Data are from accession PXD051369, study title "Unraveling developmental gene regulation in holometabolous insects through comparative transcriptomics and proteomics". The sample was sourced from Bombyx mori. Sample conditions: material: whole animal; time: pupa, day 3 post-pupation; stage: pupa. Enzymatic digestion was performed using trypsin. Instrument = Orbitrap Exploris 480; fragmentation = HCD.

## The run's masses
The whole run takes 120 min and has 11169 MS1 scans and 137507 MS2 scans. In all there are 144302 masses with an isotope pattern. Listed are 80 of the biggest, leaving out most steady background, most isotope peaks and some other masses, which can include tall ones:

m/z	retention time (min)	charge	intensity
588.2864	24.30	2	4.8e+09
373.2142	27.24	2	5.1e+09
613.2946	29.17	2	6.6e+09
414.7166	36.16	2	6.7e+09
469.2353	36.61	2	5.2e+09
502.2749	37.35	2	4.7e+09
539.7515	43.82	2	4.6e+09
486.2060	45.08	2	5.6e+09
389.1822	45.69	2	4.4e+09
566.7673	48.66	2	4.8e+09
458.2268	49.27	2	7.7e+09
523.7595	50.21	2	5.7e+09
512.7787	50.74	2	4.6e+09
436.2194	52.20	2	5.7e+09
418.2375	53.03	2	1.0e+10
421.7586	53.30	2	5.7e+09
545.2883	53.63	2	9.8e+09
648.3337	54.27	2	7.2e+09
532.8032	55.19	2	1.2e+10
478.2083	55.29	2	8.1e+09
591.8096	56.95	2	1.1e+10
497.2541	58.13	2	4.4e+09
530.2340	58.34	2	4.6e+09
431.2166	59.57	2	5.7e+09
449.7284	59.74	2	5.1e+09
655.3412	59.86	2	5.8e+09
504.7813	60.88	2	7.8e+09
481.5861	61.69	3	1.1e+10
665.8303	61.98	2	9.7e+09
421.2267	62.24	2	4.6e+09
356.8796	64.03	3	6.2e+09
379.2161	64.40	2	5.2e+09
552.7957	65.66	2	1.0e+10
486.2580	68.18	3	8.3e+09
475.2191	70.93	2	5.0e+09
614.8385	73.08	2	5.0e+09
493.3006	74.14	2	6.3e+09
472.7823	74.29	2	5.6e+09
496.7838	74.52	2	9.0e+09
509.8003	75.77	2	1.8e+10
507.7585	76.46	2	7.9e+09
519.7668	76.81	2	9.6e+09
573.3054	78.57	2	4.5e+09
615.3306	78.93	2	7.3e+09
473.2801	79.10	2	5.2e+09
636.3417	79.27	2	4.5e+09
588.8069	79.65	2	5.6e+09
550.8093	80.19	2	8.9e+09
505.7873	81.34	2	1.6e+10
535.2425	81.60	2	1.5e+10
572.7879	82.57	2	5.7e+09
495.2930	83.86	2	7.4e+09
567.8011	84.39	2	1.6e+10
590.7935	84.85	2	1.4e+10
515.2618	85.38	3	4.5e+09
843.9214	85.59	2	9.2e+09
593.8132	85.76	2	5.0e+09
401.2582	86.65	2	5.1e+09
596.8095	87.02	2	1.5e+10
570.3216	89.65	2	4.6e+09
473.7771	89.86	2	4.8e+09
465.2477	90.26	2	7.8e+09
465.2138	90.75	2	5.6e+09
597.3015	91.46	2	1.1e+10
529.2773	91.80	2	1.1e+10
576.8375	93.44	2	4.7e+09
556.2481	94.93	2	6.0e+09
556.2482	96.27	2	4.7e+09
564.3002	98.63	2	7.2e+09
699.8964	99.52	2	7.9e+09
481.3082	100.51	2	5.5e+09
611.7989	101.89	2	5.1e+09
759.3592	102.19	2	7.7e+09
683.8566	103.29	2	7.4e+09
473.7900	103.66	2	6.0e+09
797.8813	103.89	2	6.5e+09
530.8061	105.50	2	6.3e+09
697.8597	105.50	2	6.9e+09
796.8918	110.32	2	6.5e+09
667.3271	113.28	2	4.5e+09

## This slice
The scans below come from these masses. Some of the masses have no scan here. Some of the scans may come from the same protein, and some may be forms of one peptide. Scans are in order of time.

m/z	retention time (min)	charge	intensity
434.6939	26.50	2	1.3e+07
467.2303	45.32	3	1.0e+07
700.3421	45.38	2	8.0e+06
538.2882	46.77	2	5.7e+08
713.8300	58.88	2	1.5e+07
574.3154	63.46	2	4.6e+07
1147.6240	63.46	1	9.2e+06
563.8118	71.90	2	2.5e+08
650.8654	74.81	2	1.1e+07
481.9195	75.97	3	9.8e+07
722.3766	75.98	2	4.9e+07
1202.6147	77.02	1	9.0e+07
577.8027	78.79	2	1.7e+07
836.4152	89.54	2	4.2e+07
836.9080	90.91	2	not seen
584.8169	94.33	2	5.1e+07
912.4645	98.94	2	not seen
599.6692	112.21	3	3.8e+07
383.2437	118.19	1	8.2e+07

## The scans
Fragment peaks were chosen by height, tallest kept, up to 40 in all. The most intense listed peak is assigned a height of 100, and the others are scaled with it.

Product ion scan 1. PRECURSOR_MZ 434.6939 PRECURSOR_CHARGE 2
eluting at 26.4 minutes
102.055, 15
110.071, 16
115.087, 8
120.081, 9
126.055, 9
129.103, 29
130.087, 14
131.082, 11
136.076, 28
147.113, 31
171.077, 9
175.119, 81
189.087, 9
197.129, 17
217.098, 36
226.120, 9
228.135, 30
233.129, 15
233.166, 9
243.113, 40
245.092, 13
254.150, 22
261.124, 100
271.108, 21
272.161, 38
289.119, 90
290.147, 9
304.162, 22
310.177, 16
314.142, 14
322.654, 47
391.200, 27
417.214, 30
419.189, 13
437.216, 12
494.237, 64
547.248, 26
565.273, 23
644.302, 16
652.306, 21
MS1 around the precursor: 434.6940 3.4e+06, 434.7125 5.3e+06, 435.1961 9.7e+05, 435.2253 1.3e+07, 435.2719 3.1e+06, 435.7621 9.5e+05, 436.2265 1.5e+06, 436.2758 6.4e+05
Proposed peptide: ESSAGFDR (confidence 99%)
Protein: Proteasome subunit alpha type (732998, Q1HPR1)
Fragment ions:
m/z 102.055: a1
m/z 120.081: imm F
m/z 175.119: y1
m/z 189.087: a2
m/z 290.147: y2
m/z 437.216: y3
m/z 494.237: y4
m/z 565.273: y5
m/z 652.306: y6

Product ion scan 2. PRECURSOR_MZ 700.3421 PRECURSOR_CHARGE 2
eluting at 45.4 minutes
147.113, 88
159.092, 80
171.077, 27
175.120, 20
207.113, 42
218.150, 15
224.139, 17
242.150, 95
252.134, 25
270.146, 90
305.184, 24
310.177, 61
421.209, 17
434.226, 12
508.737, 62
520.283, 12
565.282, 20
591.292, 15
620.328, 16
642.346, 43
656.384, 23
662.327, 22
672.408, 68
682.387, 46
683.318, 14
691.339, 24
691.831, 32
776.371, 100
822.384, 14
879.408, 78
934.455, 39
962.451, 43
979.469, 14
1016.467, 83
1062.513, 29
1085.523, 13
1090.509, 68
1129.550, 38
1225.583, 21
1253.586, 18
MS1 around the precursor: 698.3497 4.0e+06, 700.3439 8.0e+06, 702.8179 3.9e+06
Proposed peptide: ARYEAANWQYK (confidence 99%)
Protein: Proteasome subunit alpha type (732998, Q1HPR1)
Fragment ions:
m/z 147.113: y1
m/z 159.092: imm W
m/z 310.177: y2
m/z 421.209: y3-NH3
m/z 591.292: b5
m/z 662.327: b6
m/z 691.339: prec-H2O++
m/z 691.831: prec-NH3++
m/z 776.371: b7
m/z 934.455: a8
m/z 962.451: b8
m/z 1062.513: a9
m/z 1090.509: b9

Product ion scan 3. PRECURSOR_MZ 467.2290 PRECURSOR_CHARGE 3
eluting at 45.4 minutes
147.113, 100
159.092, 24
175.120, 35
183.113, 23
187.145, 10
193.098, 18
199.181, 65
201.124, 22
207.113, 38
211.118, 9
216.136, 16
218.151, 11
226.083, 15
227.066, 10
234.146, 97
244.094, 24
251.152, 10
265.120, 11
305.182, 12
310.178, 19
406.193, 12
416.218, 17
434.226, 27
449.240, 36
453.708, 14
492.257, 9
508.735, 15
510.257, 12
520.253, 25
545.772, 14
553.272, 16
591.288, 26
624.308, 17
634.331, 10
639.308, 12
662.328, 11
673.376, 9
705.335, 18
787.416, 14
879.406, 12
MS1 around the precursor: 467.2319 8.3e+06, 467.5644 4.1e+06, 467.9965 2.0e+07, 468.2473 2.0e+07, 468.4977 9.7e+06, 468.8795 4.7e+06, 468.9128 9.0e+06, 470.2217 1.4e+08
Same neutral mass as scan 2, at another charge and at about the same time. Recurring here: that scan's b5, b6, y1 and y2.
Proposed peptide: ARYEAANWQYK (confidence 99%)
Protein: Proteasome subunit alpha type (732998, Q1HPR1)
Fragment ions:
m/z 147.113: y1
m/z 159.092: imm W
m/z 211.118: b2-NH3
m/z 310.178: y2
m/z 492.257: a4
m/z 520.253: b4
m/z 591.288: b5
m/z 624.308: y4
m/z 634.331: a6
m/z 662.328: b6

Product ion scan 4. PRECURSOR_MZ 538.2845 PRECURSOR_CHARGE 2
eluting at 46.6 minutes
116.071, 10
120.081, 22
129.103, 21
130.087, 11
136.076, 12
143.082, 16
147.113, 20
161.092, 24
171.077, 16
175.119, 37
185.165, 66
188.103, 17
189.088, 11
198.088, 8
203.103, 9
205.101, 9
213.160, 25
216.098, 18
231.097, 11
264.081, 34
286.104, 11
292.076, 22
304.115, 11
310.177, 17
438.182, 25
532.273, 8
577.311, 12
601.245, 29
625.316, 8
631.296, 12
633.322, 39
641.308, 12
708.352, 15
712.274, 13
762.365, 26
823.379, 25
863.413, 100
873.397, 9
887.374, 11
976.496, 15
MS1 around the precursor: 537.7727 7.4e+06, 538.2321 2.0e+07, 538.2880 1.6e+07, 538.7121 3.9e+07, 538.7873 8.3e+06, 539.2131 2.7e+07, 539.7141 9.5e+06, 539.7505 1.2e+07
Proposed peptide: VLTETEIDR (confidence 99%)
Protein: Proteasome subunit alpha type (732998, Q1HPR1)
Fragment ions:
m/z 175.119: y1
m/z 185.165: a2
m/z 213.160: b2
m/z 532.273: y4
m/z 633.322: y5
m/z 762.365: y6
m/z 863.413: y7
m/z 976.496: y8

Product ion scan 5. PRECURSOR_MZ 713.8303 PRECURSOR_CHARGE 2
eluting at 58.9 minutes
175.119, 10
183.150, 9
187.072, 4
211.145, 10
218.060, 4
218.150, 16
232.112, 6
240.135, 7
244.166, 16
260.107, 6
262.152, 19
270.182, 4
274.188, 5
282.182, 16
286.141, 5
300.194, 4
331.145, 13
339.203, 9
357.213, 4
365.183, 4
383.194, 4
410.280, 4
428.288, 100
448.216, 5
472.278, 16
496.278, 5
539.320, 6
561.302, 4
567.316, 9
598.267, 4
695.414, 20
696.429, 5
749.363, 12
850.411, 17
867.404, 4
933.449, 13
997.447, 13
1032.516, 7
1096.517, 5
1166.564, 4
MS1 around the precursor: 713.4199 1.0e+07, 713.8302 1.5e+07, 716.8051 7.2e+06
Proposed peptide: IGC[+57.0215]VM[+15.9949]TGMIADSR (confidence 99%)
Protein: Proteasome subunit alpha type (732998, Q1HPR1)
Fragment ions:
m/z 175.119: y1
m/z 262.152: y2
m/z 331.145: b3
m/z 448.216: y4
m/z 561.302: y5
m/z 749.363: y7
m/z 850.411: y8
m/z 933.449: y9-CH4SO
m/z 997.447: y9
m/z 1032.516: y10-CH4SO
m/z 1096.517: y10

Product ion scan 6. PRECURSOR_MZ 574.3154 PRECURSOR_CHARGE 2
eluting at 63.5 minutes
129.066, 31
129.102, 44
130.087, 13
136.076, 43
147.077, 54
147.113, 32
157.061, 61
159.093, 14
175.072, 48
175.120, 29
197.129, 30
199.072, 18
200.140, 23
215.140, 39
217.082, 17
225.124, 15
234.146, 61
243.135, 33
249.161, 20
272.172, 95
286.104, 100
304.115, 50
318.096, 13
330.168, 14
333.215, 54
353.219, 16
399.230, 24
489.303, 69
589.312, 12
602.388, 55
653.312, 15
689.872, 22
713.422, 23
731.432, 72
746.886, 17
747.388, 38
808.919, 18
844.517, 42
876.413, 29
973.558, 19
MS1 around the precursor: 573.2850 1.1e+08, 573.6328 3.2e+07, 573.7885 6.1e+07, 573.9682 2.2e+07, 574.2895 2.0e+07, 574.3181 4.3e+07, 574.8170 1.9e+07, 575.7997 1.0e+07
Proposed peptide: SSEIEIGVVSK (confidence 99%)
Protein: Proteasome subunit alpha type (732998, Q1HPR1)
Fragment ions:
m/z 129.102: y1-H2O
m/z 130.087: y1-NH3
m/z 147.077: a2
m/z 147.113: y1
m/z 157.061: b2-H2O
m/z 175.072: b2
m/z 199.072: int(SE-H2O)
m/z 215.140: int(EI-CO)
m/z 217.082: int(SE)
m/z 225.124: int(EI-H2O)
m/z 234.146: y2
m/z 243.135: int(EI)
m/z 286.104: b3-H2O
m/z 304.115: b3
m/z 330.168: int(SEI)
m/z 333.215: y3
m/z 489.303: y5
m/z 602.388: y6
m/z 713.422: y7-H2O
m/z 731.432: y7
m/z 844.517: y8
m/z 973.558: y9

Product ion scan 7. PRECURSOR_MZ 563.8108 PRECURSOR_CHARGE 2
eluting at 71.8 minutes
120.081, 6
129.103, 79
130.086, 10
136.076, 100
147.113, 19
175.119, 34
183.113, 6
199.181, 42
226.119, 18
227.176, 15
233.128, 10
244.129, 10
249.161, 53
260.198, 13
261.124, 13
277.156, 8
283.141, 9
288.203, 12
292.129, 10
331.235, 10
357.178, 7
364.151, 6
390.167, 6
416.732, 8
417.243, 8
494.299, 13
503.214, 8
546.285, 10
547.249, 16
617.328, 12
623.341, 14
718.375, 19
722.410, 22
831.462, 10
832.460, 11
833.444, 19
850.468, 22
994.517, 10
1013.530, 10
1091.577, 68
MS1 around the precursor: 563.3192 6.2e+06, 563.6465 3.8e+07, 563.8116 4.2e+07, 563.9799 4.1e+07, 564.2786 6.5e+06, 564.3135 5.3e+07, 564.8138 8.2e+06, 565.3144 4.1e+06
Proposed peptide: LYQVEYALK (confidence 99%)
Protein: Proteasome subunit alpha type (732998, Q1HPR1)
Fragment ions:
m/z 129.103: y1-H2O
m/z 130.086: y1-NH3
m/z 136.076: imm Y
m/z 147.113: y1
m/z 249.161: a2
m/z 260.198: y2
m/z 277.156: b2
m/z 292.129: int(YQ)
m/z 331.235: y3
m/z 357.178: int(QVE)
m/z 364.151: int(EYA)
m/z 416.732: y7-H2O++
m/z 494.299: y4
m/z 623.341: y5
m/z 722.410: y6
m/z 832.460: y7-H2O
m/z 833.444: y7-NH3
m/z 850.468: y7
m/z 1013.530: y8
Probable second peptide in the scan: ILAGDKPYITAEELR [z=3] - y1 175.119, b2 227.176, y2 288.203, y5 617.328, y6 718.375, y7 831.462, y8 994.517, y9 1091.577

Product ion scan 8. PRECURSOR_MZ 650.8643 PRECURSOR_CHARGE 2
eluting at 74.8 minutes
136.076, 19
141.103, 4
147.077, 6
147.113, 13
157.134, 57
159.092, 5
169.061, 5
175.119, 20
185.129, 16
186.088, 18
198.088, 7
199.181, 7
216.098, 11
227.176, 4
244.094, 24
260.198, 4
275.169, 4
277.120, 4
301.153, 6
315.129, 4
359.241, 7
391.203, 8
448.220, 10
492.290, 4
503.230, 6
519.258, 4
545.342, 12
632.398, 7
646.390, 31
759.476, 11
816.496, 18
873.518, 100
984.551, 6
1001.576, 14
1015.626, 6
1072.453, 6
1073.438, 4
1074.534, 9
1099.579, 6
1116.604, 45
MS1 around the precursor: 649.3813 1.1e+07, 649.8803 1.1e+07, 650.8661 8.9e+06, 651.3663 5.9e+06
Proposed peptide: AIN[+0.9840]QGGLTSVALR (confidence 99%)
Protein: Proteasome subunit alpha type (732998, Q1HPR1)
Fragment ions:
m/z 157.134: a2
m/z 175.119: y1
m/z 185.129: b2
m/z 186.088: int(QG)
m/z 216.098: int(N[+0.9840]Q-CO)
m/z 244.094: int(N[+0.9840]Q)
m/z 359.241: y3
m/z 492.290: y10-H2O++
m/z 545.342: y5
m/z 646.390: y6
m/z 759.476: y7
m/z 816.496: y8
m/z 873.518: y9
m/z 984.551: y10-NH3
m/z 1001.576: y10
m/z 1099.579: y11-NH3
m/z 1116.604: y11

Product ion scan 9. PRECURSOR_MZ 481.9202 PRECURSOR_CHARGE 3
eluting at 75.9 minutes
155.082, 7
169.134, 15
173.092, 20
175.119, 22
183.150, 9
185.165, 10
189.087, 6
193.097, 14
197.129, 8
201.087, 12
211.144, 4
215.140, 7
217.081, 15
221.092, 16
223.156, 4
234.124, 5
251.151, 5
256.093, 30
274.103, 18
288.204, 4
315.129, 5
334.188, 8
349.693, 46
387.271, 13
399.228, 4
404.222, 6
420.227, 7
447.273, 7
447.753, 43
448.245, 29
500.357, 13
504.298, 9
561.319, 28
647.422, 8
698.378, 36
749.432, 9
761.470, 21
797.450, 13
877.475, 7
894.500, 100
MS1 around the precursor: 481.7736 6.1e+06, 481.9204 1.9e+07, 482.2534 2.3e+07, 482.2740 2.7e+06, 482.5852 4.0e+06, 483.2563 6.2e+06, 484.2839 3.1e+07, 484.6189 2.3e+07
Proposed peptide: YGSEIPVHILC[+57.0215]R (confidence 98%)
Protein: Proteasome subunit alpha type (732998, Q1HPR1)
Fragment ions:
m/z 169.134: int(PV-CO)
m/z 175.119: y1
m/z 183.150: int(IP-CO)
m/z 189.087: int(SE-CO)
m/z 193.097: a2
m/z 197.129: int(PV)
m/z 211.144: int(IP)
m/z 217.081: int(SE)
m/z 221.092: b2
m/z 223.156: int(HI-CO)
m/z 251.151: int(HI)
m/z 256.093: int(GSE-H2O)
m/z 274.103: int(GSE)
m/z 334.188: int(PVH)
m/z 349.693: y5++
m/z 399.228: y6++
m/z 447.273: int(IPVH)
m/z 447.753: y7++
m/z 504.298: y8++
m/z 561.319: y4
m/z 698.378: y5
m/z 797.450: y6
m/z 877.475: y7-NH3
m/z 894.500: y7
Probable second peptide in the scan: AENFIVLR [z=2] - b2 201.087, y2 288.204, b3 315.129, y3 387.271, y4 500.357, y5 647.422, y6 761.470

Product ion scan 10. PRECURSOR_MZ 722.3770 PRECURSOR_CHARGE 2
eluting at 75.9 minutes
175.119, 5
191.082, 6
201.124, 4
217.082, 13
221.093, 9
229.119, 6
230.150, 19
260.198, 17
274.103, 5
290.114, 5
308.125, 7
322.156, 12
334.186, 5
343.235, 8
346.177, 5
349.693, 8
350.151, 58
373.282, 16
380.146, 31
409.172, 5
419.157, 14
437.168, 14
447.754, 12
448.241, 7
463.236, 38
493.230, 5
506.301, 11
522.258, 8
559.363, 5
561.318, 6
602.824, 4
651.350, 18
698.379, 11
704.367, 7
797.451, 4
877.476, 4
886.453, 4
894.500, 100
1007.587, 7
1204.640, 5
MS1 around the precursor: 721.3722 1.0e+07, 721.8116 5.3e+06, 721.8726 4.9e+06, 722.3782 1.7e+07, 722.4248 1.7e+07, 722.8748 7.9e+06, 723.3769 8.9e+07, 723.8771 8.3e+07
The same neutral mass as scan 9, in a different charge state and at about the same time. Recurring here: that scan's b2, y1, y4, y5, y6, y7 and y7++.
Proposed peptide: YGSEIPVHILC[+57.0215]R (confidence 99%)
Protein: Proteasome subunit alpha type (732998, Q1HPR1)
Fragment ions:
m/z 175.119: y1
m/z 221.093: b2
m/z 274.103: int(GSE)
m/z 290.114: b3-H2O
m/z 308.125: b3
m/z 334.186: int(PVH)
m/z 409.172: a4
m/z 419.157: b4-H2O
m/z 437.168: b4
m/z 447.754: y7++
m/z 561.318: y4
m/z 698.379: y5
m/z 797.451: y6
m/z 877.476: y7-NH3
m/z 894.500: y7
m/z 1007.587: y8

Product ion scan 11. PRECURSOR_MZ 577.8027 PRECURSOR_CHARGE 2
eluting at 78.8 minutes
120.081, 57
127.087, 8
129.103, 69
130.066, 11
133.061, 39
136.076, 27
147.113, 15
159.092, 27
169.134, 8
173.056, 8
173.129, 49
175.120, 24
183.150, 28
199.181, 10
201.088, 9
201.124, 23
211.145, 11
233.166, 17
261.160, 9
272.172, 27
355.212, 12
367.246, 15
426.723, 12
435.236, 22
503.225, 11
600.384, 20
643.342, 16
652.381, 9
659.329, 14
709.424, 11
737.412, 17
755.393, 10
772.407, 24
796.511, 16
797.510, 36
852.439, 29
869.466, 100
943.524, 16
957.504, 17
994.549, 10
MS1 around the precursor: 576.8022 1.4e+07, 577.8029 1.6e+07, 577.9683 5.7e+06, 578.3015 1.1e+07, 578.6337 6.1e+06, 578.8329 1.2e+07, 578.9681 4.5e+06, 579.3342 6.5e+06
Proposed peptide: GDLPLRPSWN (confidence 99%)
Protein: Yellow-fa (693000, Q2HZG5)
Fragment ions:
m/z 133.061: y1
m/z 159.092: imm W
m/z 173.056: b2
m/z 367.246: int(PLR)
m/z 426.723: y7-NH3++
m/z 435.236: y7++
m/z 503.225: y4
m/z 652.381: b6
m/z 659.329: y5
m/z 737.412: int(PLRPSW)
m/z 755.393: y6-NH3
m/z 772.407: y6
m/z 852.439: y7-NH3
m/z 869.466: y7

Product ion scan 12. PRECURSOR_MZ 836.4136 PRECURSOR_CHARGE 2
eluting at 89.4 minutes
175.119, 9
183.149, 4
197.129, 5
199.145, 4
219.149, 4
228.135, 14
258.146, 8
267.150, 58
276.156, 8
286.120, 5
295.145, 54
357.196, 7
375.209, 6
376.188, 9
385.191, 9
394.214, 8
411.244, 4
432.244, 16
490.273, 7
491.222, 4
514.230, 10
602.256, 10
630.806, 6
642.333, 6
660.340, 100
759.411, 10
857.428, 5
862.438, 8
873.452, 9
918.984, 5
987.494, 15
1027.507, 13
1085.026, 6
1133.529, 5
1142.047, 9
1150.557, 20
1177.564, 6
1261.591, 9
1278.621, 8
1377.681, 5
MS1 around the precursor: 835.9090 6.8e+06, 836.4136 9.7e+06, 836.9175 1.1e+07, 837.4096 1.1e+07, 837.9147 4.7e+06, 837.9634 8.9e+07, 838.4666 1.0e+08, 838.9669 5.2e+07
Proposed peptide: FFVQYNNVPMGVEK (confidence 99%)
Protein: Yellow-fa (693000, Q2HZG5)
Fragment ions:
m/z 197.129: int(VP)
m/z 228.135: int(VQ)
m/z 258.146: y2-H2O
m/z 267.150: a2
m/z 276.156: y2
m/z 295.145: b2
m/z 385.191: int(VPMG)
m/z 394.214: b3
m/z 432.244: y4
m/z 491.222: int(YNNV)
m/z 514.230: int(PMGVE)
m/z 630.806: y11-H2O++
m/z 642.333: y6-H2O
m/z 660.340: y6
m/z 759.411: y7
m/z 873.452: y8
m/z 987.494: y9
m/z 1133.529: y10-NH3
m/z 1150.557: y10
m/z 1261.591: y11-NH3
m/z 1278.621: y11
m/z 1377.681: y12

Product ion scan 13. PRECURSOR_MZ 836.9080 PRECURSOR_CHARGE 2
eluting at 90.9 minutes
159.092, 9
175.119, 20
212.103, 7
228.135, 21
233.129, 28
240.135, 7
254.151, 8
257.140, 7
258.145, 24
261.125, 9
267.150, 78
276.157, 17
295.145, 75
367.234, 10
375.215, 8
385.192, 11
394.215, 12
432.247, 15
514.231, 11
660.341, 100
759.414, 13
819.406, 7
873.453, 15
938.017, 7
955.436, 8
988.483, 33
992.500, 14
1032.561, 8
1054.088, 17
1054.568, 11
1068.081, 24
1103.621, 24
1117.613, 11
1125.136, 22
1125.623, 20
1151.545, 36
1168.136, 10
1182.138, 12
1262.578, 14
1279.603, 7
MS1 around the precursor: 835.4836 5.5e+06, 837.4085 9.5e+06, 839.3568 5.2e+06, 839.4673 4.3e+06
Relative to scan 12, the neutral mass is about 0.99 Da heavier. The peaks in common include that scan's b2, b3, y2, y4, y6, y7 and y8. Shifted by that mass: scan 12's y9 to 988.483, y10 to 1151.545, y11 to 1279.603.
Proposed peptide: FFVQYN[+0.9840]NVPMGVEK (confidence 95%)
Protein: Yellow-fa (693000, Q2HZG5)
Fragment ions:
m/z 228.135: int(VQ)
m/z 258.145: y2-H2O
m/z 267.150: a2
m/z 276.157: y2
m/z 295.145: b2
m/z 385.192: int(VPMG)
m/z 394.215: b3
m/z 432.247: y4
m/z 514.231: int(PMGVE)
m/z 660.341: y6
m/z 759.414: y7
m/z 873.453: y8
m/z 988.483: y9
m/z 1151.545: y10
m/z 1262.578: y11-NH3
m/z 1279.603: y11

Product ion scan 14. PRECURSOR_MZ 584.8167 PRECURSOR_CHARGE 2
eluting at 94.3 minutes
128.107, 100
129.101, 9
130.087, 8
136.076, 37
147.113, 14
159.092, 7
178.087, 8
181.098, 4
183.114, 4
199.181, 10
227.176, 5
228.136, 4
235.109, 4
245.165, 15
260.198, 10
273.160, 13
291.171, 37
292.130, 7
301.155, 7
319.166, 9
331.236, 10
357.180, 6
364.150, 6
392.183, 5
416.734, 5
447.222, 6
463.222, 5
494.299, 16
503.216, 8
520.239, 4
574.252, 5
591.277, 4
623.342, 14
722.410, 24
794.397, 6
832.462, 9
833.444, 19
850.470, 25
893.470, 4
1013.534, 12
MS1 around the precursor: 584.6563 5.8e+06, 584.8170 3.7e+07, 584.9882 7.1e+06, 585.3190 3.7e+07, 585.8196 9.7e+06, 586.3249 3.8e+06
Relative to scan 7, this peptide measures about 42.01 Da heavier. The peaks in common include scan 7's y1, y2, y3, y4, y5, y6, y7 and y8. Moved by the same mass: that scan's b2 to 319.166.
Proposed peptide: [+42.0106]-LYQVEYALK (confidence 80%)
Protein: Proteasome subunit alpha type (732998, Q1HPR1), if the peptide is right
Fragment ions:
m/z 128.107: a1
m/z 129.101: y1-H2O
m/z 130.087: y1-NH3
m/z 136.076: imm Y
m/z 147.113: y1
m/z 228.136: int(QV)
m/z 235.109: int(YA)
m/z 260.198: y2
m/z 291.171: a2
m/z 292.130: int(YQ)
m/z 301.155: b2-H2O
m/z 319.166: b2
m/z 331.236: y3
m/z 357.180: int(QVE)
m/z 364.150: int(EYA)
m/z 392.183: int(VEY)
m/z 416.734: y7-H2O++
m/z 447.222: b3
m/z 463.222: int(VEYA)
m/z 494.299: y4
m/z 520.239: int(YQVE)
m/z 623.342: y5
m/z 722.410: y6
m/z 832.462: y7-H2O
m/z 833.444: y7-NH3
m/z 850.470: y7
m/z 1013.534: y8

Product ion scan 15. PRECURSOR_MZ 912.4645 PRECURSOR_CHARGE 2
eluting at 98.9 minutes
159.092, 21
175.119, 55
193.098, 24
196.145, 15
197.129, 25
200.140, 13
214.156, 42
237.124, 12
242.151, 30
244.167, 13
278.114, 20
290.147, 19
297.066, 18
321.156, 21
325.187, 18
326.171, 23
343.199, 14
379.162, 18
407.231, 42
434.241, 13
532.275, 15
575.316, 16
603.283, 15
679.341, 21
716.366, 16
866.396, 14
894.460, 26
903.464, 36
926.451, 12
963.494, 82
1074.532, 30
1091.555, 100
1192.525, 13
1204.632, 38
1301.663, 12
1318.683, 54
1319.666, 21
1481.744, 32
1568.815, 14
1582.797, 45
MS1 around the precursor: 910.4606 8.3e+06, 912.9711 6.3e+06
Proposed peptide: QLTYNIQGNLFLEDR (confidence 90%)
Protein: Yellow-fa (693000, Q2HZG5)
Fragment ions:
m/z 175.119: y1
m/z 214.156: a2
m/z 242.151: b2
m/z 278.114: int(YN)
m/z 290.147: y2
m/z 325.187: b3-H2O
m/z 326.171: b3-NH3
m/z 343.199: b3
m/z 379.162: int(TYN)
m/z 532.275: y4
m/z 603.283: b5-NH3
m/z 679.341: y5
m/z 716.366: b6-NH3
m/z 903.464: prec-H2O++
m/z 963.494: y8
m/z 1074.532: y9-NH3
m/z 1091.555: y9
m/z 1204.632: y10
m/z 1301.663: y11-NH3
m/z 1318.683: y11
m/z 1481.744: y12
m/z 1582.797: y13

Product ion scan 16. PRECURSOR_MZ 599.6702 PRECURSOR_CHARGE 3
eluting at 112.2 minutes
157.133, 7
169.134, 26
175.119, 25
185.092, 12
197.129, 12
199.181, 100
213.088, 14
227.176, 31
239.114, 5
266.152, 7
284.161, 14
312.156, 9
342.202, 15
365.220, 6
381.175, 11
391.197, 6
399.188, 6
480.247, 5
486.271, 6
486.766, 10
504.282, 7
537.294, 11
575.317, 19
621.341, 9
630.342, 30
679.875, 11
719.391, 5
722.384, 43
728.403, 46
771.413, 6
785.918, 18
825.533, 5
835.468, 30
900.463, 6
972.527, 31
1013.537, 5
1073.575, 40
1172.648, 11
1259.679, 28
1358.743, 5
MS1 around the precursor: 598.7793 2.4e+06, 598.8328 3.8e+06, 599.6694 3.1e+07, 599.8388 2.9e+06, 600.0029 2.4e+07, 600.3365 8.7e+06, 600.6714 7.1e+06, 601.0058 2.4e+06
Proposed peptide: LLDPVSVTHLFALTDR (confidence 99%)
Protein: Proteasome subunit alpha type (732998, Q1HPR1)
Fragment ions:
m/z 169.134: int(PV-CO)
m/z 175.119: y1
m/z 185.092: int(DP-CO)
m/z 197.129: int(PV)
m/z 199.181: a2
m/z 213.088: int(DP)
m/z 227.176: b2
m/z 239.114: int(TH)
m/z 266.152: int(PVS-H2O)
m/z 284.161: int(PVS)
m/z 312.156: int(DPV)
m/z 342.202: b3
m/z 391.197: y3
m/z 399.188: int(DPVS)
m/z 486.271: y4-H2O
m/z 486.766: y8++
m/z 504.282: y4
m/z 537.294: y9++
m/z 575.317: y5
m/z 621.341: y11-H2O++
m/z 630.342: y11++
m/z 679.875: y12++
m/z 719.391: y13-H2O++
m/z 722.384: y6
m/z 728.403: y13++
m/z 785.918: y14++
m/z 835.468: y7
m/z 972.527: y8
m/z 1073.575: y9
m/z 1172.648: y10
m/z 1259.679: y11
m/z 1358.743: y12

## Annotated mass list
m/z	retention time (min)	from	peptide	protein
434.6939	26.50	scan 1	ESSAGFDR	Proteasome subunit alpha type (Q1HPR1)
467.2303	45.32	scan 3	ARYEAANWQYK	Proteasome subunit alpha type (Q1HPR1)
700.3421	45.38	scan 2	ARYEAANWQYK	Proteasome subunit alpha type (Q1HPR1)
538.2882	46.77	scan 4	VLTETEIDR	Proteasome subunit alpha type (Q1HPR1)
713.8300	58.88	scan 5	IGC[+57.0215]VM[+15.9949]TGMIADSR	Proteasome subunit alpha type (Q1HPR1)
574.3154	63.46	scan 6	SSEIEIGVVSK	Proteasome subunit alpha type (Q1HPR1)
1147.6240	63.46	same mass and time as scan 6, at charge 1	SSEIEIGVVSK	Proteasome subunit alpha type (Q1HPR1)
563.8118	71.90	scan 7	LYQVEYALK	Proteasome subunit alpha type (Q1HPR1)
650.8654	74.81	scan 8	AIN[+0.9840]QGGLTSVALR	Proteasome subunit alpha type (Q1HPR1)
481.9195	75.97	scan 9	YGSEIPVHILC[+57.0215]R	Proteasome subunit alpha type (Q1HPR1)
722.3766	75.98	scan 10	YGSEIPVHILC[+57.0215]R	Proteasome subunit alpha type (Q1HPR1)
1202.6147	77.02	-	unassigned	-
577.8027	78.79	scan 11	GDLPLRPSWN	Yellow-fa (Q2HZG5)
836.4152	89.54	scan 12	FFVQYNNVPMGVEK	Yellow-fa (Q2HZG5)
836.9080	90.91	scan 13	FFVQYN[+0.9840]NVPMGVEK	Yellow-fa (Q2HZG5)
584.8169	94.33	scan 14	[+42.0106]-LYQVEYALK (uncertain)	Proteasome subunit alpha type (Q1HPR1), if the peptide is right
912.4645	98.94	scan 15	QLTYNIQGNLFLEDR	Yellow-fa (Q2HZG5)
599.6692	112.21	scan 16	LLDPVSVTHLFALTDR	Proteasome subunit alpha type (Q1HPR1)
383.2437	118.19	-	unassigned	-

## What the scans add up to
- Scans 1, 2, 3, 4, 5, 6, 7, 8, 9, 10 and 16: 9 peptides of Proteasome subunit alpha type (732998, Q1HPR1). These scans cover residues 4-11, 22-43, 60-88, 94-116, 212-222 and 229-237 of its 246 residues. Scan 14 may belong here too.
- Scans 11, 12, 13 and 15: 3 peptides of Yellow-fa (693000, Q2HZG5). These scans cover residues 34-48, 76-85 and 106-119 of its 459 residues.